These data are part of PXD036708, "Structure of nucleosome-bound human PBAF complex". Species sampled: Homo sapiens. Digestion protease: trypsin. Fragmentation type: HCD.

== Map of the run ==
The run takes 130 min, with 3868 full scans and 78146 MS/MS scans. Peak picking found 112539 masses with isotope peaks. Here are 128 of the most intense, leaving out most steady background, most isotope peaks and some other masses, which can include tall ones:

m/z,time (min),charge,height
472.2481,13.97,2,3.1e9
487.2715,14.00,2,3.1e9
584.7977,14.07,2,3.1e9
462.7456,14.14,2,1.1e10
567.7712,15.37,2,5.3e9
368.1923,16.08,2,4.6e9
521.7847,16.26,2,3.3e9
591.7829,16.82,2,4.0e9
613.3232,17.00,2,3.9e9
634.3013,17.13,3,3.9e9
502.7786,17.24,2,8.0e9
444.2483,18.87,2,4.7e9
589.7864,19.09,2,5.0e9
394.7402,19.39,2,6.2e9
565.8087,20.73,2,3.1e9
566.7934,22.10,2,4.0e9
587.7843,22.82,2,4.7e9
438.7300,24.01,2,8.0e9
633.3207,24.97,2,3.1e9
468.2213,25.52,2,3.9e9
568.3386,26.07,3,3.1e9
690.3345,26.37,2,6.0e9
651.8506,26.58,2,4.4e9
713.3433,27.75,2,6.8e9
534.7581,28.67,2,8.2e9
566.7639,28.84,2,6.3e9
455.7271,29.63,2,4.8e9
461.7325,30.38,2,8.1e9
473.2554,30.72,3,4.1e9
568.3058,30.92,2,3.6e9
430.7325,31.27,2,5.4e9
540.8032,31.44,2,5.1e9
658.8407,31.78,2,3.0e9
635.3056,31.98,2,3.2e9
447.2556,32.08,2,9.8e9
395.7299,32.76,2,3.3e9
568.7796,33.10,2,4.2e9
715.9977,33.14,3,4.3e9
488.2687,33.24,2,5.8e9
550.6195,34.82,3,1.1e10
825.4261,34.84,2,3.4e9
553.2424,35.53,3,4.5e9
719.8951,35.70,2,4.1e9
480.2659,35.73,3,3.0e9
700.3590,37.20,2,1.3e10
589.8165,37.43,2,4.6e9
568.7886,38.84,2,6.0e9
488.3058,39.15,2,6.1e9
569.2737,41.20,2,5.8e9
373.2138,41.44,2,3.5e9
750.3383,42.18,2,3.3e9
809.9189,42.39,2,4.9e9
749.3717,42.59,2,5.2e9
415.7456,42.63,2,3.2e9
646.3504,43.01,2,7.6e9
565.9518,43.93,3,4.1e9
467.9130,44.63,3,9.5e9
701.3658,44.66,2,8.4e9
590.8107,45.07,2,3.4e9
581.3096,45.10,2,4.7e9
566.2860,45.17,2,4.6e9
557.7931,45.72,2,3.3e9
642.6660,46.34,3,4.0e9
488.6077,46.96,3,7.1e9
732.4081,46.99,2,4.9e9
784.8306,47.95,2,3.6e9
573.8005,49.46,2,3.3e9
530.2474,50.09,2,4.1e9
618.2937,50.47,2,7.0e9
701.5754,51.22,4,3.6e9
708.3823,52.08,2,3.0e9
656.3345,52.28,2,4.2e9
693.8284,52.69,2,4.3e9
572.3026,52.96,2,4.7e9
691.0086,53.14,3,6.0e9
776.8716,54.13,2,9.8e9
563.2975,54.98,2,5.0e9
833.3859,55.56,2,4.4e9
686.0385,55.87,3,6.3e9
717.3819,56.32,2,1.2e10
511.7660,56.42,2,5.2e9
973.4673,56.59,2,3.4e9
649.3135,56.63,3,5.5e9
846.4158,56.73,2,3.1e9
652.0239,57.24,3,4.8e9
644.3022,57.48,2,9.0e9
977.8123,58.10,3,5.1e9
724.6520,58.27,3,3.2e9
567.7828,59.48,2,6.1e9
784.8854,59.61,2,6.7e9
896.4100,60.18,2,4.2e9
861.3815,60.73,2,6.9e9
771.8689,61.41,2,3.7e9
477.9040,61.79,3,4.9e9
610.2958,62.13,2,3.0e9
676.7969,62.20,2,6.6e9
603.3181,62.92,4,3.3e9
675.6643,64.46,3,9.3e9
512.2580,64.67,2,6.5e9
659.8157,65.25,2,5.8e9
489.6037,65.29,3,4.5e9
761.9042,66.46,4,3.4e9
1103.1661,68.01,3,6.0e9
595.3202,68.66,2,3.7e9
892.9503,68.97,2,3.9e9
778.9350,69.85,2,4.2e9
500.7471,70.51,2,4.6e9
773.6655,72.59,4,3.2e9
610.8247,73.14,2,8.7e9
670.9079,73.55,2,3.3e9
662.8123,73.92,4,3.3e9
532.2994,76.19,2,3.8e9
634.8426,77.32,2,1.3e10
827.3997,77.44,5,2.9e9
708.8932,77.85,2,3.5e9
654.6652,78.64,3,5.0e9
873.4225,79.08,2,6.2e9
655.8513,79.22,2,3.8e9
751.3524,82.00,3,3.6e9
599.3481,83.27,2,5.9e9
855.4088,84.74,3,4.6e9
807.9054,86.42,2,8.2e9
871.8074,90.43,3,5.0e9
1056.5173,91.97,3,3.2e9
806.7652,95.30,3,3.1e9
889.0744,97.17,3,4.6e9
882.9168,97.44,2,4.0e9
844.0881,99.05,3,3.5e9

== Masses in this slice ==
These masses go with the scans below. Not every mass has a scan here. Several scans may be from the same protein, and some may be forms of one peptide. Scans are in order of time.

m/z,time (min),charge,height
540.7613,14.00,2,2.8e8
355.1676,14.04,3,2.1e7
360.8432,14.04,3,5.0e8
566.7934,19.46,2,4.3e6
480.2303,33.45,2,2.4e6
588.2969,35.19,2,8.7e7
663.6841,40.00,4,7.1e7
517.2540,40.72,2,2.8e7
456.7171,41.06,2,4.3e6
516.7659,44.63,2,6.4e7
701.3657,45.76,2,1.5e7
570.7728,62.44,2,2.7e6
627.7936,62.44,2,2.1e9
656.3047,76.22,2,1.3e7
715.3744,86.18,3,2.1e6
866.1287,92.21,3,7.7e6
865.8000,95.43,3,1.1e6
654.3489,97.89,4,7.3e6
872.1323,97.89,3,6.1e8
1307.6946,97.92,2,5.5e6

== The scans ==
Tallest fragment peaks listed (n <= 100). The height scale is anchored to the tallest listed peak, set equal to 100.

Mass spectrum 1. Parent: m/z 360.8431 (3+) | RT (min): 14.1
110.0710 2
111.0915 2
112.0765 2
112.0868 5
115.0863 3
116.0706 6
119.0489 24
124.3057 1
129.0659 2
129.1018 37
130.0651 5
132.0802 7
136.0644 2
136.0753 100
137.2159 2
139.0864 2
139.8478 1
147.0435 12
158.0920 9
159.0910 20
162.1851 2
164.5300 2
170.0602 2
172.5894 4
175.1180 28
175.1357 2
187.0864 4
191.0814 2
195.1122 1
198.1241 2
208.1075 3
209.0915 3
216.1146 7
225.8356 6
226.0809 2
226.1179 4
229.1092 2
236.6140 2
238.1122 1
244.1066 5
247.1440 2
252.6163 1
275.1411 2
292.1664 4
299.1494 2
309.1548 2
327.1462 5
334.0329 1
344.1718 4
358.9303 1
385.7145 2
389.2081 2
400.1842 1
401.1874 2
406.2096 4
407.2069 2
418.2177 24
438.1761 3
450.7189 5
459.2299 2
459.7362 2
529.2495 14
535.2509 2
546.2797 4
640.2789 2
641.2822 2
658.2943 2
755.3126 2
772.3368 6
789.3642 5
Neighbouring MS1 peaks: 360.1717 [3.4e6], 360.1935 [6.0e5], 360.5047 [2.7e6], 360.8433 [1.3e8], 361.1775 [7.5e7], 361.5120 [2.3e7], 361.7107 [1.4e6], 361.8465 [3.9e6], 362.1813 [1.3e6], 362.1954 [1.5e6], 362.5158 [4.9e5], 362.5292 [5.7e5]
Assignments:
136.0753	immonium Y
175.1180	y1
418.2177	y3
159.0910	immonium W
529.2495	y4-NH3
158.0920	y1-NH3
216.1146	internal-GW-CO
772.3368	y6-NH3
450.7189	y7-NH3++
789.3642	y6
244.1066	internal-GW
112.0868	immonium R-NH3
344.1718	y2-NH3
172.5894	y2-NH3++
546.2797	y4
292.1664	b2
406.2096	b3
459.7362	y7++ isotope
459.2299	y7++
658.2943	y5-NH3
535.2509	b4
275.1411	b2-NH3
401.1874	y3-NH3
Best hit: YKNEQGWR
Estimated confidence: near certain
Source protein: SWI/SNF complex subunit SMARCC1 (SMARCC1, Q92922)

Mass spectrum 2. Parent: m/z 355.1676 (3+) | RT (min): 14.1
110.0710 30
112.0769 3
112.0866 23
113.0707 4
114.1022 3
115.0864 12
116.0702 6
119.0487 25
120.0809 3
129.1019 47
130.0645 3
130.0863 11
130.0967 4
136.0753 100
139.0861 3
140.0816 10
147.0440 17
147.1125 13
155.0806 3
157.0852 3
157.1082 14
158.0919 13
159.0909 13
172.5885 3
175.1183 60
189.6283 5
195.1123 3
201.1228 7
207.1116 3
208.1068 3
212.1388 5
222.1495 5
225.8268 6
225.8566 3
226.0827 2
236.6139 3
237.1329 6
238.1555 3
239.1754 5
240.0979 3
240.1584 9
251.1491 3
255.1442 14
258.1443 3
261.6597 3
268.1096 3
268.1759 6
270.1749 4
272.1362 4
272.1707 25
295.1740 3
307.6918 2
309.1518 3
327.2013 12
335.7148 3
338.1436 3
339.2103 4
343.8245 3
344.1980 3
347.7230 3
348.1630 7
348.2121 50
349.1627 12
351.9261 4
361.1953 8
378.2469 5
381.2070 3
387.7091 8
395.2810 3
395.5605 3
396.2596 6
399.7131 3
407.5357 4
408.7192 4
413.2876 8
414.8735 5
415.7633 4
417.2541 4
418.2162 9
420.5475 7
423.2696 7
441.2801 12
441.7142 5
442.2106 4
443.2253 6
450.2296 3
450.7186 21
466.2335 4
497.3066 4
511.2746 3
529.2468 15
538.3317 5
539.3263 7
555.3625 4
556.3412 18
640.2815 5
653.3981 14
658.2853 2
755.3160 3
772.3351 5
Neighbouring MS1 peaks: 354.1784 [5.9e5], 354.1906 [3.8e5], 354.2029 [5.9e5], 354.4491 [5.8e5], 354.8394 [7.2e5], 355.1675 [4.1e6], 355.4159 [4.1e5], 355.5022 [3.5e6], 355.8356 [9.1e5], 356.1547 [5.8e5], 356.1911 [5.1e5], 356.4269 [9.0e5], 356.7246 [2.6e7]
Against scan 1, this peptide measures about 17.03 Da lighter. Recurring here: that scan's y1 and y3. Shifted by that mass, divided by the ion's charge: that scan's y4 to 529.2468, y6 to 772.3351, y7++ to 450.7186.
Assignments:
136.0753	immonium Y
175.1183	y1
112.0866	immonium R-NH3
450.7186	y7++
529.2468	y4
157.1082	y1-H2O
158.0919	y1-NH3
159.0909	immonium W
349.1627	parent-H2O+++
418.2162	y3
361.1953	y2
441.7142	y7-H2O++
772.3351	y6
640.2815	y5-H2O
442.2106	y7-NH3++
755.3160	y6-NH3
172.5885	y2-NH3++
658.2853	y5
Best hit: YKNEQ(-nh3)GWR
Estimated confidence: likely
Alternatives: YKN(-nh3)EQGWR, long shot
Source protein: SWI/SNF complex subunit SMARCC1 (SMARCC1, Q92922), if the peptide is right

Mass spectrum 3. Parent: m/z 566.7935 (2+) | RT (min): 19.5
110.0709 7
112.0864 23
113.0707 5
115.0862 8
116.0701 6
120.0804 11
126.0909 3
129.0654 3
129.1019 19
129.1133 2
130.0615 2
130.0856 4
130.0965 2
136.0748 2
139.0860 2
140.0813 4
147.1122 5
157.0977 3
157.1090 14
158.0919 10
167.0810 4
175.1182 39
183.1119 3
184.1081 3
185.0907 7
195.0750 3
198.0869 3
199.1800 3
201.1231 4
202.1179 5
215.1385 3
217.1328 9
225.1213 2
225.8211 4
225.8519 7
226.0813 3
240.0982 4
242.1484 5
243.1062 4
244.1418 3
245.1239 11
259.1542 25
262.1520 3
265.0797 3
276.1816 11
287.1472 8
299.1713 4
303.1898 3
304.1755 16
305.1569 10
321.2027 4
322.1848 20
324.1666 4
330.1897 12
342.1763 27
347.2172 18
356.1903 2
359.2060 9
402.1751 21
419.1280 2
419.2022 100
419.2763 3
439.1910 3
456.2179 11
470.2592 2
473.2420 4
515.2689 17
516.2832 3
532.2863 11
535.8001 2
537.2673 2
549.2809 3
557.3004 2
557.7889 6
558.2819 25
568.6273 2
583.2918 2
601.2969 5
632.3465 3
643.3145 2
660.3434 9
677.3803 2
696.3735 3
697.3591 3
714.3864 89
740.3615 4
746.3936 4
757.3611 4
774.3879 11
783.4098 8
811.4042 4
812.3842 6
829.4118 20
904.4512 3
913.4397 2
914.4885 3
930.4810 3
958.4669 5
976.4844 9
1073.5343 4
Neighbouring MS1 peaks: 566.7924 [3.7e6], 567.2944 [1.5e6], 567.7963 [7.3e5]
Assignments:
419.2022	b3
714.3864	y6
175.1182	y1
342.1763	y3-NH3
558.2819	parent-NH3++
112.0864	immonium R-NH3
402.1751	b3-NH3
829.4118	y7
304.1755	b2
157.1090	y1-H2O
276.1816	a2
245.1239	y2-NH3
120.0804	immonium F
532.2863	b4
456.2179	y4-NH3
774.3879	b6
158.0919	y1-NH3
359.2060	y3
976.4844	y8
660.3434	b5
287.1472	b2-NH3
185.0907	internal-PS
557.7889	parent-H2O++
812.3842	y7-NH3
958.4669	b8
601.2969	y5
242.1484	internal-LQ
746.3936	a6
243.1062	internal-QN
167.0810	internal-PS-H2O
757.3611	b6-NH3
811.4042	y7-H2O
473.2420	y4
930.4810	a8
244.1418	y2-H2O
262.1520	y2
696.3735	y6-H2O
697.3591	y6-NH3
157.0977	internal-PS-CO
632.3465	a5
129.1133	a1
356.1903	internal-LQN
583.2918	y5-H2O
643.3145	b5-NH3
Best hit: RFDLQNPSR
Estimated confidence: near certain
Source protein: SWI/SNF complex subunit SMARCC1 (SMARCC1, Q92922)

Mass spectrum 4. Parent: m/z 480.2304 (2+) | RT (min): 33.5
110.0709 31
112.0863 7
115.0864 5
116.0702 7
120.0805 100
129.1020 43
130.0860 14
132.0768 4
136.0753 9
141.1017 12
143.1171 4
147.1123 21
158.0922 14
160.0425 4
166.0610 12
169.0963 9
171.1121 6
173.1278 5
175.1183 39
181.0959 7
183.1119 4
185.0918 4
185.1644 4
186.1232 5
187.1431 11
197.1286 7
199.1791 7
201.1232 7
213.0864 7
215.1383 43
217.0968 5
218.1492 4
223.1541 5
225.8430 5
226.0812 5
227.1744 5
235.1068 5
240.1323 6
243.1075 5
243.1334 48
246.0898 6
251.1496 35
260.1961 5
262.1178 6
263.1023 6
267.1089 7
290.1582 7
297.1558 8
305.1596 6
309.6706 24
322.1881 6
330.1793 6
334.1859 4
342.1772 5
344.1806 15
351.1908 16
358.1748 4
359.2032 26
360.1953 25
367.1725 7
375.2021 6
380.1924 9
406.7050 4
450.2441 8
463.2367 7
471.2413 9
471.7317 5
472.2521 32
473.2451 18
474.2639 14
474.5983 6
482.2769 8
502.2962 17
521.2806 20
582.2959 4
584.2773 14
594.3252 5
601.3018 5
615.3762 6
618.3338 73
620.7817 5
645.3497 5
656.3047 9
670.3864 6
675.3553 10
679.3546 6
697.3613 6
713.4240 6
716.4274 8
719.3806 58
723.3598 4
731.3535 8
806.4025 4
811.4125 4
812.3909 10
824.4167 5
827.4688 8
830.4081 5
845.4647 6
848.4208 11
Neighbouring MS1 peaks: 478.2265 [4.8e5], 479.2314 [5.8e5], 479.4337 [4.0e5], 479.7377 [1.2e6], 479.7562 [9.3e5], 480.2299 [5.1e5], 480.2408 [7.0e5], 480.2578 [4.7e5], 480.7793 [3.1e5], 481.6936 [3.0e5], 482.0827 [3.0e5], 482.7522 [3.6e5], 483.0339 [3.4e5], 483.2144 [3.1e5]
Against scan 3, the neutral mass is about 173.13 Da lighter. The peaks in common include that scan's y1, y3 and y4.
Assignments:
120.0805	immonium F
175.1183	y1
359.2032	y3
473.2451	y4
158.0922	y1-NH3
584.2773	y5
812.3909	y7
112.0863	immonium R-NH3
697.3613	y6
263.1023	b2
679.3546	y6-H2O
235.1068	a2
342.1772	y3-NH3
358.1748	b3-H2O
Best hit: FDLQ(-nh3)NPSR
Estimated confidence: likely
Source protein: SWI/SNF complex subunit SMARCC1 (SMARCC1, Q92922), if the peptide is right

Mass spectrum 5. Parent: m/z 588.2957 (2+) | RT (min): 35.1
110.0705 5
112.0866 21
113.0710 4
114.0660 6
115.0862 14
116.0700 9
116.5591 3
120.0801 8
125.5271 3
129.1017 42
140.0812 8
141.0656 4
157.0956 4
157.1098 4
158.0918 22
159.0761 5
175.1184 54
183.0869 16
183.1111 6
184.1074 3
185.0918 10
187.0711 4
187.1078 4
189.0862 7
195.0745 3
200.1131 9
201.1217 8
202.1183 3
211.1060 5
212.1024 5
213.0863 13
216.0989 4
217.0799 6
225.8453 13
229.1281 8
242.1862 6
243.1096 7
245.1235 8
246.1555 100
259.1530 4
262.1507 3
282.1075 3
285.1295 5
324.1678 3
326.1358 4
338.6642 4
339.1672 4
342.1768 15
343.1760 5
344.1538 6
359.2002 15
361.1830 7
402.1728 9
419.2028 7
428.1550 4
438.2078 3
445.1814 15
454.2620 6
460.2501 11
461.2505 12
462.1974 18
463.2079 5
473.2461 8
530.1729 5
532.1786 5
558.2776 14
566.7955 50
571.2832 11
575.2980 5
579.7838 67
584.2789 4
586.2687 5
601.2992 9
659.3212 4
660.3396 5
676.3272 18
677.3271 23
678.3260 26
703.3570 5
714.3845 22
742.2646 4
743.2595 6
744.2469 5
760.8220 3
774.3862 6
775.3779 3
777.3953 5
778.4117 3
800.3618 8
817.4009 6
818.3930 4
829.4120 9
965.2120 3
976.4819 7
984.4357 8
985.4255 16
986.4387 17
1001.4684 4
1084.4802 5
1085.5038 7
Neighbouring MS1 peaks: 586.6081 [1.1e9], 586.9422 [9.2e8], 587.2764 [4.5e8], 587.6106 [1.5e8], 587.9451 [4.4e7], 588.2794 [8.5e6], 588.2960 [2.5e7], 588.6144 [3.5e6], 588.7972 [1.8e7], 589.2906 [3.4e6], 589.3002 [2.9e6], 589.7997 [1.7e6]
Against scan 3, this peptide measures about 43.00 Da heavier. Recurring here: that scan's y1, y2, y3, y4, y5, y6, y7 and y8. Moved by the same mass: that scan's b4 to 575.2980, b5 to 703.3570, b6 to 817.4009, b8 to 1001.4684.
Assignments:
579.7838	parent-NH3++
175.1184	y1
714.3845	y6
158.0918	y1-NH3
112.0866	immonium R-NH3
359.2002	y3
342.1768	y3-NH3
445.1814	b3-NH3
558.2776	b4-NH3
601.2992	y5
200.1131	b1
829.4120	y7
120.0801	immonium F
984.4357	b8-NH3
800.3618	b6-NH3
473.2461	y4
245.1235	y2-NH3
976.4819	y8
817.4009	b6
575.2980	b4
703.3570	b5
343.1760	b5-H2O++
584.2789	y5-NH3
1001.4684	b8
262.1507	y2
Best hit: (carb)-RFDLQNPSR
Estimated confidence: very likely
Source protein: SWI/SNF complex subunit SMARCC1 (SMARCC1, Q92922)

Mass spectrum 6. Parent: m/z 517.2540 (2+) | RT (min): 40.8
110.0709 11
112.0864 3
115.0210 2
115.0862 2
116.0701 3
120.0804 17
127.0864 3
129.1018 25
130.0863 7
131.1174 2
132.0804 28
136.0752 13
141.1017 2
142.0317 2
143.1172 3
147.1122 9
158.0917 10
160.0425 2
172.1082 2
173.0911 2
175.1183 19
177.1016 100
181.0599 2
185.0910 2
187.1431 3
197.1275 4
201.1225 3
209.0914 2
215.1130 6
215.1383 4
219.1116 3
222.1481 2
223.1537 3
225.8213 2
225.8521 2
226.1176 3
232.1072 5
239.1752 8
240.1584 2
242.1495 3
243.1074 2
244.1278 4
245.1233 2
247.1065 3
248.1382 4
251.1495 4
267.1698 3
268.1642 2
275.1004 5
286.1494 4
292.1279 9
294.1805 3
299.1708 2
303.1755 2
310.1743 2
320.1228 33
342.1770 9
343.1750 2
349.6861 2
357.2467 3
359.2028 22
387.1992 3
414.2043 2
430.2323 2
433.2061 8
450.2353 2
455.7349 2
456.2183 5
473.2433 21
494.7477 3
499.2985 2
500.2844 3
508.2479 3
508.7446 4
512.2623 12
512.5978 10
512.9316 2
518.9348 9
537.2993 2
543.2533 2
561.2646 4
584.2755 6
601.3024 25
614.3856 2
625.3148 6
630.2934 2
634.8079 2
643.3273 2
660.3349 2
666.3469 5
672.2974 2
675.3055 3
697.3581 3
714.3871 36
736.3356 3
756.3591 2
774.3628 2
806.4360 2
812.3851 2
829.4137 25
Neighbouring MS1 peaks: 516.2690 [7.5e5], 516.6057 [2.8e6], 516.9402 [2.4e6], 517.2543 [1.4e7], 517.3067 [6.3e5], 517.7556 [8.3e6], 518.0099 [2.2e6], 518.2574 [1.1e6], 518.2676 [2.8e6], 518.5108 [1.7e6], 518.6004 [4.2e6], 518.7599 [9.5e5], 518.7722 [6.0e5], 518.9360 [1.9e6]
Compared with scan 3, this peptide measures about 99.08 Da lighter. Recurring here: scan 3's y1, y3, y4, y5, y6 and y7. Moved by the same mass: scan 3's b3 to 320.1228 (b2 here), b4 to 433.2061 (b3 here), b5 to 561.2646 (b4 here), b6 to 675.3055 (b5 here).
Assignments:
177.1016	a1
714.3871	y6
320.1228	b2
829.4137	y7
601.3024	y5
359.2028	y3
473.2433	y4
175.1183	y1
120.0804	immonium F
158.0917	y1-NH3
342.1770	y3-NH3
292.1279	a2
433.2061	b3
215.1130	internal-QN-CO
584.2755	y5-NH3
456.2183	y4-NH3
508.7446	parent-NH3++
561.2646	b4
112.0864	immonium R-NH3
508.2479	parent-H2O++
675.3055	b5
242.1495	internal-LQ
697.3581	y6-NH3
245.1233	y2-NH3
812.3851	y7-NH3
543.2533	b4-H2O
185.0910	internal-PS
243.1074	internal-QN
Best hit: (cam)-FDLQNPSR
Estimated confidence: very likely
Source protein: SWI/SNF complex subunit SMARCC1 (SMARCC1, Q92922)

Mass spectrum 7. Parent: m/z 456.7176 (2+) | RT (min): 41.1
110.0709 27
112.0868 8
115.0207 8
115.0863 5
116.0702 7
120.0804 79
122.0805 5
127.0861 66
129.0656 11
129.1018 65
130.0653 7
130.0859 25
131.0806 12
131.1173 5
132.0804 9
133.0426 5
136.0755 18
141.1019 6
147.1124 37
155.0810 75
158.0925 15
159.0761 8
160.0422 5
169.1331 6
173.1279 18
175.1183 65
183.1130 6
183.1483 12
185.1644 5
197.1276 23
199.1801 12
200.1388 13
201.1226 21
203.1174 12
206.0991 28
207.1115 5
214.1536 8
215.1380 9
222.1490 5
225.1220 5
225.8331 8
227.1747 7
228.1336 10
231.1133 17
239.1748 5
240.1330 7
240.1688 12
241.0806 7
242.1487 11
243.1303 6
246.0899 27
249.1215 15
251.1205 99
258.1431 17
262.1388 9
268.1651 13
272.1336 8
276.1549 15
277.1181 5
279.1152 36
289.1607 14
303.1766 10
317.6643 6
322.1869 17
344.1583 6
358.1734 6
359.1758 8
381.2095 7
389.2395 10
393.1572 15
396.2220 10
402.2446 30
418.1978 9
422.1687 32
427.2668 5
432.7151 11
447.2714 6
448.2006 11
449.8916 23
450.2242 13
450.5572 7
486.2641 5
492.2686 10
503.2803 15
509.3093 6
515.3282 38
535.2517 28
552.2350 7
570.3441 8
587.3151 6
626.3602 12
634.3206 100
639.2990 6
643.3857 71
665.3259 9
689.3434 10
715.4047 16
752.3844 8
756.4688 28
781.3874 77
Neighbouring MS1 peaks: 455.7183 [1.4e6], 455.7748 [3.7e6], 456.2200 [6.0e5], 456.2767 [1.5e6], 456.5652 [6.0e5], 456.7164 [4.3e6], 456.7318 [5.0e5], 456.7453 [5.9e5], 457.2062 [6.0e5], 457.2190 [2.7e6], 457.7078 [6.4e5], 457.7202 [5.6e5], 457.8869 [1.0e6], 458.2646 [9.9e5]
Assignments:
634.3206	y5
251.1205	a2
120.0804	immonium F
781.3874	y6
129.1018	y1-H2O
147.1124	y1
279.1152	b2
130.0859	y1-NH3
258.1431	y2-H2O
393.1572	internal-FMN
276.1549	y2
503.2803	y4
448.2006	parent-NH3++
389.2395	y3
359.1758	internal-MNI
317.6643	y5++
Best hit: MFMNIEK
Estimated confidence: near certain
Source protein: SWI/SNF complex subunit SMARCC1 (SMARCC1, Q92922)

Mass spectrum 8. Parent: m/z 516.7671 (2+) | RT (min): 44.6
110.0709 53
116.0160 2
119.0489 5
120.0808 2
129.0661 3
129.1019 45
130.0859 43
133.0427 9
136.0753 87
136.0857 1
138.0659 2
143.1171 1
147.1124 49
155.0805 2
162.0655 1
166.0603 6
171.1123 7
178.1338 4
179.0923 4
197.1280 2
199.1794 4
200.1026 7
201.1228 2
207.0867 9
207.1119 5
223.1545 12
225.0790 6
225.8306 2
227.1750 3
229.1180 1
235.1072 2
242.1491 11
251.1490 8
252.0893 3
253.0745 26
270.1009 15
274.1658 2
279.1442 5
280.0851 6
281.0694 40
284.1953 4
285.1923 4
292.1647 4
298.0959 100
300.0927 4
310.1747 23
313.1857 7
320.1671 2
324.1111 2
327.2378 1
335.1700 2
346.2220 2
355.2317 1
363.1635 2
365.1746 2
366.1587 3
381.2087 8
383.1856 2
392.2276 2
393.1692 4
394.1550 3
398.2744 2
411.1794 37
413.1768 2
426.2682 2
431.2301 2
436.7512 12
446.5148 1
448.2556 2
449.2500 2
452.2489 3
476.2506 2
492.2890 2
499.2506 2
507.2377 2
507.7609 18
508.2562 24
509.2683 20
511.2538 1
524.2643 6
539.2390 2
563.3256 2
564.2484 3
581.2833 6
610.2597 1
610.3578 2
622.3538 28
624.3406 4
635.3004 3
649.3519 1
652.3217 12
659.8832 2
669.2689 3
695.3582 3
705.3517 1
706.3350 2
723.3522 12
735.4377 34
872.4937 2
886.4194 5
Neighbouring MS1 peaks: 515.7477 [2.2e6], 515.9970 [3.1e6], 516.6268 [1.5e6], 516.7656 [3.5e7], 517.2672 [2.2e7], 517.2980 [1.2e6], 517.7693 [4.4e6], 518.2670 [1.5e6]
Assignments:
298.0959	b2
136.0753	immonium Y
110.0709	immonium H
147.1124	y1
129.1019	y1-H2O
130.0859	y1-NH3
411.1794	b3
735.4377	y7
622.3538	y6
508.2562	parent-NH3++
310.1747	y2
509.2683	y5
507.7609	parent-H2O++
270.1009	a2
652.3217	b6
723.3522	b7
436.7512	y8++
223.1545	internal-HI-CO
242.1491	internal-LGA
133.0427	a1
251.1490	internal-HI
381.2087	y3
313.1857	internal-LGAA
200.1026	internal-GAA
171.1123	internal-LG
524.2643	b4
581.2833	b5
280.0851	b2-H2O
207.1119	internal-AY-CO
886.4194	b8
292.1647	y2-H2O
199.1794	internal-IL-CO
284.1953	internal-ILG
393.1692	b3-H2O
695.3582	a7
227.1750	internal-IL
129.0661	internal-GA
452.2489	y4
383.1856	a3
363.1635	internal-GAAY
235.1072	internal-AY
872.4937	y8
705.3517	b7-H2O
355.2317	internal-ILGA
143.1171	internal-LG-CO
Best hit: C(cam)HILGAAYK
Estimated confidence: near certain
Source protein: SWI/SNF complex subunit SMARCC1 (SMARCC1, Q92922)

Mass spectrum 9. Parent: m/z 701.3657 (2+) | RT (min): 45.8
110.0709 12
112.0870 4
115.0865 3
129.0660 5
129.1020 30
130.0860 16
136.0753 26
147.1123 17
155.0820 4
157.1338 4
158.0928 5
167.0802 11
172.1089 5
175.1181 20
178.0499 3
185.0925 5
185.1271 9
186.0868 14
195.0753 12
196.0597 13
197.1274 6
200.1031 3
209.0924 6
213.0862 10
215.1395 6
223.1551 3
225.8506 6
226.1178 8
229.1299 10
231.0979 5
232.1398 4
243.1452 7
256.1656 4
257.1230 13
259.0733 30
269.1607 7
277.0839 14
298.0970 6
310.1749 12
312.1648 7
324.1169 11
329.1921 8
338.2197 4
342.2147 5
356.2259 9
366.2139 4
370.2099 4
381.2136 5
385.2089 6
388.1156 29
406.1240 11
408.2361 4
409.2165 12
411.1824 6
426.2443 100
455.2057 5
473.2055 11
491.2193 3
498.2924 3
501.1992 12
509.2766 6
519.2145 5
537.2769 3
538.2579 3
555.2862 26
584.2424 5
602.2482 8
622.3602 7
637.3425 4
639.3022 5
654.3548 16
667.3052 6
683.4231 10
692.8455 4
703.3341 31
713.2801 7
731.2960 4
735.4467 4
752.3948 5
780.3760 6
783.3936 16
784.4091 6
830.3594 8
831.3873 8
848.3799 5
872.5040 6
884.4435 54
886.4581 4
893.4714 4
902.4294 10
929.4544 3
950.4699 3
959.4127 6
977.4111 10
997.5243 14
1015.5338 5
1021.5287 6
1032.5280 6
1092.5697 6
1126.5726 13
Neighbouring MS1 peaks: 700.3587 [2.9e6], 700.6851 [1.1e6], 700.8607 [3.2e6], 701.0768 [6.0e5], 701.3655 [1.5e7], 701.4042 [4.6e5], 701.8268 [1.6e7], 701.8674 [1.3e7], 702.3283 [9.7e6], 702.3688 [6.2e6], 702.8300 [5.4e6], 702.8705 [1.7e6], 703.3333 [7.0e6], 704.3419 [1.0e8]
Compared with scan 8, the neutral mass is about 369.20 Da heavier. The peaks in common include that scan's y1, y2, y3, y5, y6, y7 and y8. Shifted by that mass: that scan's b2 to 667.3052 (b7 here), b3 to 780.3760 (b8 here), b4 to 893.4714 (b9 here), b5 to 950.4699 (b10 here), b6 to 1021.5287 (b11 here).
Assignments:
129.1020	y1-H2O
136.0753	immonium Y
147.1123	y1
130.0860	y1-NH3
186.0868	b3
257.1230	b4
310.1749	y2
110.0709	immonium H
229.1299	a4
622.3602	y6
780.3760	b8
1032.5280	y9
1092.5697	b12
509.2766	y5
872.5040	y8
667.3052	b7
1021.5287	b11
158.0928	a3
342.2147	a5
129.0660	b2
381.2136	y3
752.3948	a8
639.3022	a7
692.8455	parent-NH3++
735.4467	y7
637.3425	y12++
370.2099	b5
893.4714	b9
950.4699	b10
Best hit: AGGALC(cam)HILGAAYK
Estimated confidence: near certain
Source protein: SWI/SNF complex subunit SMARCC1 (SMARCC1, Q92922)
Looks chimeric with: EM(ox)EITEVEPPGR (2+, m/z 701.83): y1 175.1181, y2 232.1398, b2 277.0839, y3 329.1921, y4 426.2443, b4 519.2145, y6 654.3548, b8 977.4111, y10 1126.5726

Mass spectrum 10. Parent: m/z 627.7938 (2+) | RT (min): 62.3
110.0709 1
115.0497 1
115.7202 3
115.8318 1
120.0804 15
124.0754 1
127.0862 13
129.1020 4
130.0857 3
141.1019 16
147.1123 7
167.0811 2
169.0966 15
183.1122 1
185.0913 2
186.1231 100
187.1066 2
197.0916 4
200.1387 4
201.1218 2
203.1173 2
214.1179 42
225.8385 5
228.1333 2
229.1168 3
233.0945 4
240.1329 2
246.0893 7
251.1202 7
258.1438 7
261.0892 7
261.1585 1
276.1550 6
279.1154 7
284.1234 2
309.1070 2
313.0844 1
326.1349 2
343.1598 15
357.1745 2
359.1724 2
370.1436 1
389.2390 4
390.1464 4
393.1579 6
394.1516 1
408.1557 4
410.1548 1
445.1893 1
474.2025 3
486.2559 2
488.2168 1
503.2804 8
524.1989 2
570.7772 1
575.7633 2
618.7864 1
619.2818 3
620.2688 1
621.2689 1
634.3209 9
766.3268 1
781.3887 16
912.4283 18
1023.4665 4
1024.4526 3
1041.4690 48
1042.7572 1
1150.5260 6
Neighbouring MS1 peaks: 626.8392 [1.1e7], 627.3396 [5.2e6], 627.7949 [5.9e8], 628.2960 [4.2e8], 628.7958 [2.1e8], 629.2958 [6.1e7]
Against scan 7, this peptide measures about 342.15 Da heavier. Recurring here: scan 7's y1, y2, y3, y4, y5 and y6. Moved by the same mass: that scan's b2 to 621.2689 (b5 here).
Assignments:
186.1231	a2
1041.4690	y8
214.1179	b2
912.4283	y7
781.3887	y6
343.1598	b3
120.0804	immonium F
634.3209	y5
503.2804	y4
251.1202	internal-MF-CO
279.1154	internal-MF
258.1438	y2-H2O
147.1123	y1
246.0893	internal-MN
261.0892	internal-EM
393.1579	internal-FMN
276.1550	y2
408.1557	internal-EMF
233.0945	internal-EM-CO
129.1020	y1-H2O
197.0916	b2-NH3
200.1387	internal-NI-CO
1023.4665	y8-H2O
389.2390	y3
390.1464	internal-EMF-H2O
619.2818	parent-NH3++
474.2025	b4
130.0857	y1-NH3
1024.4526	y8-NH3
229.1168	internal-VE
359.1724	internal-MNI
201.1218	internal-VE-CO
326.1349	b3-NH3
357.1745	internal-NIE
228.1333	internal-NI
486.2559	y4-NH3
524.1989	internal-MFMN
618.7864	parent-H2O++
621.2689	b5
488.2168	internal-MNIE
410.1548	internal-MFM
570.7772	y9++
Best hit: NVEMFMNIEK
Estimated confidence: near certain
Source protein: SWI/SNF complex subunit SMARCC1 (SMARCC1, Q92922)

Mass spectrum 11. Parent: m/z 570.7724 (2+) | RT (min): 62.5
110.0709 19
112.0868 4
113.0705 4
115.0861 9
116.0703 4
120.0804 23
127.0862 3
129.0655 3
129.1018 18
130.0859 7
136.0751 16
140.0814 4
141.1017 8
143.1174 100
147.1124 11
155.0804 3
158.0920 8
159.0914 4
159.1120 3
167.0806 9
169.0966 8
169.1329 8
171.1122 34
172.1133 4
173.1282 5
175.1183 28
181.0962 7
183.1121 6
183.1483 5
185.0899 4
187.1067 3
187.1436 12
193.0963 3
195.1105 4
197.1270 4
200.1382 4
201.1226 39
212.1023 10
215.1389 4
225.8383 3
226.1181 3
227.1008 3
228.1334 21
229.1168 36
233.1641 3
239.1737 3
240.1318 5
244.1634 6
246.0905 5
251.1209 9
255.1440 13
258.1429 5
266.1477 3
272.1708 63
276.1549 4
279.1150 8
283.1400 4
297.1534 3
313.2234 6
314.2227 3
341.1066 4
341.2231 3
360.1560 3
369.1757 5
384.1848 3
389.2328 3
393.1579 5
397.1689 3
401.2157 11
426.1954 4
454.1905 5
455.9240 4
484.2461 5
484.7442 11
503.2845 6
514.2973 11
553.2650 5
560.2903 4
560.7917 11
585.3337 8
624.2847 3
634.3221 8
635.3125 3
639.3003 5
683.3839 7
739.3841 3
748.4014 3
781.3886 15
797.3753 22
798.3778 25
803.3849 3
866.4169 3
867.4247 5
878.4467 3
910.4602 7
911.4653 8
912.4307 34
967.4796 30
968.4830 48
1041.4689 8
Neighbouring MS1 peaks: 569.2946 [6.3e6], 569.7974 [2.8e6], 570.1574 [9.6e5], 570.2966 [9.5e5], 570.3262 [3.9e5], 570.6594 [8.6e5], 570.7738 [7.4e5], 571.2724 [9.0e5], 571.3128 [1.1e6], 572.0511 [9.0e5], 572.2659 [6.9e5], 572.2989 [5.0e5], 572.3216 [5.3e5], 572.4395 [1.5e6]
Compared with scan 10, this peptide measures about 114.04 Da lighter. The two peak together, so the shorter may have broken off the longer in the ion source. Shared peaks include scan 10's y1, y2, y3, y4, y5, y6, y7 and y8. Moved by the same mass: that scan's b3 to 229.1168 (b2 here), b4 to 360.1560 (b3 here).
Assignments:
201.1226	a2
229.1168	b2
912.4307	y7
120.0804	immonium F
129.1018	y1-H2O
781.3886	y6
147.1124	y1
634.3221	y5
1041.4689	y8
130.0859	y1-NH3
503.2845	y4
258.1429	y2-H2O
276.1549	y2
360.1560	b3
389.2328	y3
Best hit: VEMFMNIEK
Estimated confidence: near certain
Source protein: SWI/SNF complex subunit SMARCC1 (SMARCC1, Q92922)

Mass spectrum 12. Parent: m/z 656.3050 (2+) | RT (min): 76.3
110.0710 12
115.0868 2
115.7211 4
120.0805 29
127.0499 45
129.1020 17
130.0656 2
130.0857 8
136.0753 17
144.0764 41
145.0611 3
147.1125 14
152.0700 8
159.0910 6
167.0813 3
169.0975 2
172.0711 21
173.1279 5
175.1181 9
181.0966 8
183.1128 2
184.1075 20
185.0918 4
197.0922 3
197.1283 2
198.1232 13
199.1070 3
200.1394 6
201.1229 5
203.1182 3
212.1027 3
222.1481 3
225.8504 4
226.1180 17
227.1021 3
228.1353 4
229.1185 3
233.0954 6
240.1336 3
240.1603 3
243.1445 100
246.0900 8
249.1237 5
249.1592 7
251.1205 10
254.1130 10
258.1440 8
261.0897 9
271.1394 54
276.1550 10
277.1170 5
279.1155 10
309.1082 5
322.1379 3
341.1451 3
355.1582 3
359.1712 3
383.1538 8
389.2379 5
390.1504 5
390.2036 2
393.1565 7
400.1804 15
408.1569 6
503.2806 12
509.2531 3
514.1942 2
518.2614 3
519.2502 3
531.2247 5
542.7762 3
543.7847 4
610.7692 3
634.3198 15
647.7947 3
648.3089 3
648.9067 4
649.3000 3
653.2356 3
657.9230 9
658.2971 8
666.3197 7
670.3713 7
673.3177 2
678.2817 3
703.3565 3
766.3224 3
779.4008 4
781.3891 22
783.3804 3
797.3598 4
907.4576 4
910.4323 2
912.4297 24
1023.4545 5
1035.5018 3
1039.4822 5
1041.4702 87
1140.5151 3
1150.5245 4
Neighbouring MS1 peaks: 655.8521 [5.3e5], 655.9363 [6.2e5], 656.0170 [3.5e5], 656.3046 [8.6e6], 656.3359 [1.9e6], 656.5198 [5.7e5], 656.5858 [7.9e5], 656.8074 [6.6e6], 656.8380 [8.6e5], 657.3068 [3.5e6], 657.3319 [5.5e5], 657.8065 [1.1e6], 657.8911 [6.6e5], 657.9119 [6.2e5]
Compared with scan 10, the neutral mass is about 57.02 Da heavier. Recurring here: that scan's y1, y2, y3, y4, y5, y6, y7 and y8. Shifted by that mass: scan 10's b2 to 271.1394, b3 to 400.1804, b4 to 531.2247.
Assignments:
243.1445	a2
1041.4702	y8
271.1394	b2
144.0764	a1
120.0805	immonium F
912.4297	y7
781.3891	y6
172.0711	b1
129.1020	y1-H2O
400.1804	b3
634.3198	y5
147.1125	y1
503.2806	y4
254.1130	b2-NH3
279.1155	internal-MF
276.1550	y2
251.1205	internal-MF-CO
261.0897	internal-EM
258.1440	y2-H2O
383.1538	b3-NH3
246.0900	internal-MN
130.0857	y1-NH3
393.1565	internal-FMN
233.0954	internal-EM-CO
408.1569	internal-EMF
200.1394	internal-NI-CO
389.2379	y3
201.1229	internal-VE-CO
531.2247	b4
1023.4545	y8-H2O
228.1353	internal-NI
647.7947	parent-NH3++
229.1185	internal-VE
359.1712	internal-MNI
514.1942	b4-NH3
Best hit: (cam)-NVEMFMNIEK
Estimated confidence: likely
Source protein: SWI/SNF complex subunit SMARCC1 (SMARCC1, Q92922), if the peptide is right

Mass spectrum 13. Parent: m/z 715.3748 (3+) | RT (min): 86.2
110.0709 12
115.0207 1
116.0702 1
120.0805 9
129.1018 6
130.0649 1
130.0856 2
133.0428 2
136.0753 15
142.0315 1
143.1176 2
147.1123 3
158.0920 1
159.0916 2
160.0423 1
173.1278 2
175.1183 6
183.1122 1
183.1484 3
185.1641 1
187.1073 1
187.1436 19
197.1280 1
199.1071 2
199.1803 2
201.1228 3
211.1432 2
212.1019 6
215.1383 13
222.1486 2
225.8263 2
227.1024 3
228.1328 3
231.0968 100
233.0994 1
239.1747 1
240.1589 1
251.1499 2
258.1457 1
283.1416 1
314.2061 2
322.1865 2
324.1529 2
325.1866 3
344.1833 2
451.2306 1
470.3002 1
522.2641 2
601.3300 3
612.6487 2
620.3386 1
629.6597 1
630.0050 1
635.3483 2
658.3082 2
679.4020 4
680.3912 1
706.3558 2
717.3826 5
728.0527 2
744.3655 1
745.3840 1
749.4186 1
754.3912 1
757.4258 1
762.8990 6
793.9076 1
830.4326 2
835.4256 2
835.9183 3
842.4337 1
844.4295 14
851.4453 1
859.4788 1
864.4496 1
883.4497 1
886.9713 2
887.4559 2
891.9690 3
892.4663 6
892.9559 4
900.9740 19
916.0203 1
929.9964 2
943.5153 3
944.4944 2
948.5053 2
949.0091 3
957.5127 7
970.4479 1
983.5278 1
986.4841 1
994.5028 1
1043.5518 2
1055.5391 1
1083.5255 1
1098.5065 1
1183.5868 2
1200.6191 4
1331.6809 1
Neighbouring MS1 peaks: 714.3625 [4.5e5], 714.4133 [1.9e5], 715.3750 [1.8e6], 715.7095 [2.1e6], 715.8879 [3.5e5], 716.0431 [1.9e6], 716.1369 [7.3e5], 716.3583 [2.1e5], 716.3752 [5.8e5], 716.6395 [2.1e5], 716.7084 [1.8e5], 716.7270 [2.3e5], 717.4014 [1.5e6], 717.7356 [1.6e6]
Assignments:
231.0968	y2
900.9740	b15++
187.1436	a2
136.0753	immonium Y
844.4295	b14++
215.1383	b2
957.5127	b16++
892.4663	b15-NH3++
212.1019	internal-PN
762.8990	b13++
1200.6191	b10
835.9183	b14-NH3++
183.1484	internal-IP-CO
891.9690	b15-H2O++
601.3300	y10++
949.0091	b16-NH3++
325.1866	internal-PNI
228.1328	internal-VQ
706.3558	b12++
830.4326	y7-NH3
314.2061	b3
835.4256	b14-H2O++
948.5053	b16-H2O++
344.1833	y3
133.0428	immonium C(cam)
1183.5868	b10-NH3
211.1432	internal-IP
754.3912	b13-NH3++
197.1280	b2-H2O
Best hit: TLVQNNC(cam)LTRPNIYLIPD
Estimated confidence: near certain
Source protein: SWI/SNF complex subunit SMARCC1 (SMARCC1, Q92922)

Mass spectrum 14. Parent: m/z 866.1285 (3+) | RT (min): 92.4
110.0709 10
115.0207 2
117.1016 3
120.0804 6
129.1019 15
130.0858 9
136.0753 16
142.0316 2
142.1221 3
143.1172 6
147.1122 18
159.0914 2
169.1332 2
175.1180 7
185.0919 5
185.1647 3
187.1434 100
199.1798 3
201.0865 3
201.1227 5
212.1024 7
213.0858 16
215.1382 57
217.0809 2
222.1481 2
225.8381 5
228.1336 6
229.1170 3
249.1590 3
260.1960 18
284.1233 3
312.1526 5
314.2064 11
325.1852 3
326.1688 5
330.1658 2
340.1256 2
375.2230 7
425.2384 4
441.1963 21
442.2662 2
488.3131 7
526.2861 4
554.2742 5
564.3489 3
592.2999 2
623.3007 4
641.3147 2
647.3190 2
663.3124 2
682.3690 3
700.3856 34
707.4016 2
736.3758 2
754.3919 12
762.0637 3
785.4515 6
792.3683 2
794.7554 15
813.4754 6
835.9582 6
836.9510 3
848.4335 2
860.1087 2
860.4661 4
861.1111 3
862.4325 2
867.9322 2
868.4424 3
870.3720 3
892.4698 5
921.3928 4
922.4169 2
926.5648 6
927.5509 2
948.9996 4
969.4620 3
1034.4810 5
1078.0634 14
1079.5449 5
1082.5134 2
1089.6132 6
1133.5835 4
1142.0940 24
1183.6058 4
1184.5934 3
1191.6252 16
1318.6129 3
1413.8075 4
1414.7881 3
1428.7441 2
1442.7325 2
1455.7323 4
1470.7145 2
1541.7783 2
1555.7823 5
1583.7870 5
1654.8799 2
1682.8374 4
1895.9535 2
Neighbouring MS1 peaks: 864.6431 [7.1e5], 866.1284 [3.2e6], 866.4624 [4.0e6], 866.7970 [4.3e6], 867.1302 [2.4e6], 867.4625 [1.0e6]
Assignments:
187.1434	a2
215.1382	b2
700.3856	y6
1142.0940	y19++
441.1963	internal-PDID
147.1122	y1
260.1960	y2
1191.6252	y20++
136.0753	immonium Y
213.0858	internal-PD
129.1019	y1-H2O
794.7554	y20+++
1078.0634	y18++
754.3919	b13++
314.2064	b3
130.0858	y1-NH3
488.3131	y4
212.1024	internal-PN
375.2230	y3
785.4515	y13++
1089.6132	y9
813.4754	y7
228.1336	internal-VQ
926.5648	y8
892.4698	b15++
201.1227	internal-DI-CO
185.0919	internal-PD-CO
326.1688	internal-IPD
860.4661	parent-NH3+++
1133.5835	y19-NH3++
948.9996	b16++
425.2384	b4-NH3
1413.8075	y12
325.1852	internal-PNI
682.3690	y6-H2O
229.1170	internal-DI
707.4016	y12++
592.2999	b10++
442.2662	b4
340.1256	internal-QN(-nh3)N
Best hit: TLVQN(-nh3)NC(cam)LTRPNIYLIPDIDLK
Estimated confidence: long shot
Alternatives: TLVQNN(-nh3)C(cam)LTRPNIYLIPDIDLK, long shot
Source protein: SWI/SNF complex subunit SMARCC1 (SMARCC1, Q92922), if the peptide is right

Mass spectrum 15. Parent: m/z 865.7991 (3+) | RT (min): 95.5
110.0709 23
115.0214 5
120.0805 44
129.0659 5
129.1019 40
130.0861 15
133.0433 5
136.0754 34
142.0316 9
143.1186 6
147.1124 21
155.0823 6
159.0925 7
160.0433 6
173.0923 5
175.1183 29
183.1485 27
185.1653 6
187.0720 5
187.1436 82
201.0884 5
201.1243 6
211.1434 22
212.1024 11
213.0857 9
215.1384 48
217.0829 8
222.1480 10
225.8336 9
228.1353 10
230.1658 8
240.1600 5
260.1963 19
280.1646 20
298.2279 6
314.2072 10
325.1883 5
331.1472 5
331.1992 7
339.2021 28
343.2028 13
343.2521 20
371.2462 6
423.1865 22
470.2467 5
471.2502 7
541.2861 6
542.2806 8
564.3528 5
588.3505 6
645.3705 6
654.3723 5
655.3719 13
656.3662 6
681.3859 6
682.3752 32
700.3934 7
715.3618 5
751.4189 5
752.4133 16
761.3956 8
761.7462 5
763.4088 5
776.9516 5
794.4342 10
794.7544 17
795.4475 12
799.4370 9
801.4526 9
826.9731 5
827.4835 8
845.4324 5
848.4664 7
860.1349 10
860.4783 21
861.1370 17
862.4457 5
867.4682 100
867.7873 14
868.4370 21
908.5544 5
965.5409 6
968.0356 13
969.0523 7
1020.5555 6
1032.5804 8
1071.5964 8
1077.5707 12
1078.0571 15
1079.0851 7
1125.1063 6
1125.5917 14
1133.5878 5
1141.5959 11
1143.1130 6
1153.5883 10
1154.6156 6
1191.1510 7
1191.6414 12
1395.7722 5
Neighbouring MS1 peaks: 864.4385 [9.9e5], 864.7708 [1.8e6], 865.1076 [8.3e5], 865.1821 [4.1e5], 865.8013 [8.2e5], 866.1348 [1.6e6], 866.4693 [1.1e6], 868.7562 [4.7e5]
Against scan 13, this peptide measures about 451.27 Da heavier. Recurring here: that scan's b2 and b3. Shifted by that mass, divided by the ion's charge: scan 13's y2 to 682.3752 (y6 here), y3 to 795.4475 (y7 here), y10++ to 826.9731 (y14++ here).
Assignments:
187.1436	a2
215.1384	b2
129.1019	y1-H2O
136.0754	immonium Y
682.3752	y6
339.2021	y3-H2O
423.1865	internal-PDID(-h2o)
147.1124	y1
260.1963	y2
130.0861	y1-NH3
1077.5707	y18++
795.4475	y7
1141.5959	y19++
314.2072	b3
860.1349	parent-NH3+++
1071.5964	y9
1191.1510	y20++
1020.5555	y17++
826.9731	y14++
908.5544	y8
325.1883	internal-PNI
1395.7722	y12
133.0433	immonium C(cam)
Best hit: TLVQNNC(cam)LTRPNIYLIPDID(-h2o)LK
Estimated confidence: toss-up
Alternatives: TLVQNNC(cam)LTRPNIYLIPD(-h2o)IDLK, long shot
Source protein: SWI/SNF complex subunit SMARCC1 (SMARCC1, Q92922)

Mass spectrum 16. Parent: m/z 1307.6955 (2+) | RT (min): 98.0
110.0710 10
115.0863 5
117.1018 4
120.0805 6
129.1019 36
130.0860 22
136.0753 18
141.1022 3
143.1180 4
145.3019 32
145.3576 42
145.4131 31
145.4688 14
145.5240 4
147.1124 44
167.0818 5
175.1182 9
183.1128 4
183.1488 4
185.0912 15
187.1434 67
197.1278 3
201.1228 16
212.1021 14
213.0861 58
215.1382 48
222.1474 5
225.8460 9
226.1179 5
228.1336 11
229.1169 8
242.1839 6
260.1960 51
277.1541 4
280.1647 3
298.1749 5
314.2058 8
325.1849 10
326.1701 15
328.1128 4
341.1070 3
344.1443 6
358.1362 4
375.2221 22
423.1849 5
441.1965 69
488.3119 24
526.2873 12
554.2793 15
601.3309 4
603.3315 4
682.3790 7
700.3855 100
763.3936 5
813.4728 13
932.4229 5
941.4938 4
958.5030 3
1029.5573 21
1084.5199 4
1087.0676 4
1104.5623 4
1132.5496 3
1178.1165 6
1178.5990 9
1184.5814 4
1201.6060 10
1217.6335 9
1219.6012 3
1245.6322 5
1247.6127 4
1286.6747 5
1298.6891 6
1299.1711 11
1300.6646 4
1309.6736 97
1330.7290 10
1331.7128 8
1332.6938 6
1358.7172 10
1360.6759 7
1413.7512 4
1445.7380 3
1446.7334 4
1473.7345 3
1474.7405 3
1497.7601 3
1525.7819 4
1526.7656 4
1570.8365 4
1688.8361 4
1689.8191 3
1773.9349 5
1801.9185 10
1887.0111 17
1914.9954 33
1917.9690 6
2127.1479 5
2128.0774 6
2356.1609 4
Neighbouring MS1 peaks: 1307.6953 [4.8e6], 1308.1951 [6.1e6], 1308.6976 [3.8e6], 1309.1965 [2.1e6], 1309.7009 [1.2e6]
Assignments:
700.3855	y6
441.1965	internal-PDID
187.1434	a2
213.0861	internal-PD
260.1960	y2
215.1382	b2
147.1124	y1
129.1019	y1-H2O
1914.9954	b16
488.3119	y4
130.0860	y1-NH3
375.2221	y3
1029.5573	y17++
136.0753	immonium Y
1887.0111	a16
201.1228	internal-DI-CO
326.1701	internal-IPD
554.2793	internal-PDIDL
185.0912	internal-PD-CO
212.1021	internal-PN
813.4728	y7
1299.1711	parent-NH3++
228.1336	internal-VQ
1201.6060	b10
325.1849	internal-PNI
1801.9185	b15
314.2058	b3
229.1169	internal-DI
682.3790	y6-H2O
1178.1165	b20++
1298.6891	parent-H2O++
344.1443	internal-DID
242.1839	y2-H2O
763.3936	b13++
1773.9349	a15
1087.0676	y18++
1184.5814	b10-NH3
1688.8361	b14
603.3315	y5
358.1362	internal-QN(deam)N
601.3309	internal-PNIYL
277.1541	internal-IY
1525.7819	b13
197.1278	b2-H2O
Best hit: TLVQN(deam)NC(cam)LTRPNIYLIPDIDLK
Estimated confidence: very likely
Source protein: SWI/SNF complex subunit SMARCC1 (SMARCC1, Q92922)

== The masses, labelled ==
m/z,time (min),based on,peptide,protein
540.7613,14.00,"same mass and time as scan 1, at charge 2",YKNEQGWR,SMARCC1
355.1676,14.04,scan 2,YKNEQ(-nh3)GWR (uncertain),"SMARCC1, if the peptide is right"
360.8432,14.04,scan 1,YKNEQGWR,SMARCC1
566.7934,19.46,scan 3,RFDLQNPSR,SMARCC1
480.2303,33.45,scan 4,FDLQ(-nh3)NPSR (uncertain),"SMARCC1, if the peptide is right"
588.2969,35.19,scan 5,(carb)-RFDLQNPSR,SMARCC1
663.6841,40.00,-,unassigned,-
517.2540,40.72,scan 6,(cam)-FDLQNPSR,SMARCC1
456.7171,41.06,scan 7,MFMNIEK,SMARCC1
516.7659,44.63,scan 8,C(cam)HILGAAYK,SMARCC1
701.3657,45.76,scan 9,AGGALC(cam)HILGAAYK,SMARCC1
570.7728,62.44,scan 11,VEMFMNIEK,SMARCC1
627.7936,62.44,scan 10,NVEMFMNIEK,SMARCC1
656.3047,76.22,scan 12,(cam)-NVEMFMNIEK (uncertain),"SMARCC1, if the peptide is right"
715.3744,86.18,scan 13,TLVQNNC(cam)LTRPNIYLIPD,SMARCC1
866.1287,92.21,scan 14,TLVQN(-nh3)NC(cam)LTRPNIYLIPDIDLK (only a guess),"SMARCC1, if the peptide is right"
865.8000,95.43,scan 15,TLVQNNC(cam)LTRPNIYLIPDID(-h2o)LK (site uncertain),SMARCC1
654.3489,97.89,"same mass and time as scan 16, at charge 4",TLVQN(deam)NC(cam)LTRPNIYLIPDIDLK,SMARCC1
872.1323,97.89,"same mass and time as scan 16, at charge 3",TLVQN(deam)NC(cam)LTRPNIYLIPDIDLK,SMARCC1
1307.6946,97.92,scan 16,TLVQN(deam)NC(cam)LTRPNIYLIPDIDLK,SMARCC1

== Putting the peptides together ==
- Scans 1, 3, 5, 6, 7, 8, 9, 10, 11, 13, 15 and 16: 10 peptides of SWI/SNF complex subunit SMARCC1 (SMARCC1, Q92922). These scans cover residues 114-144 and 148-179 of its 1105 residues. Scans 2, 4, 12 and 14 may belong here too.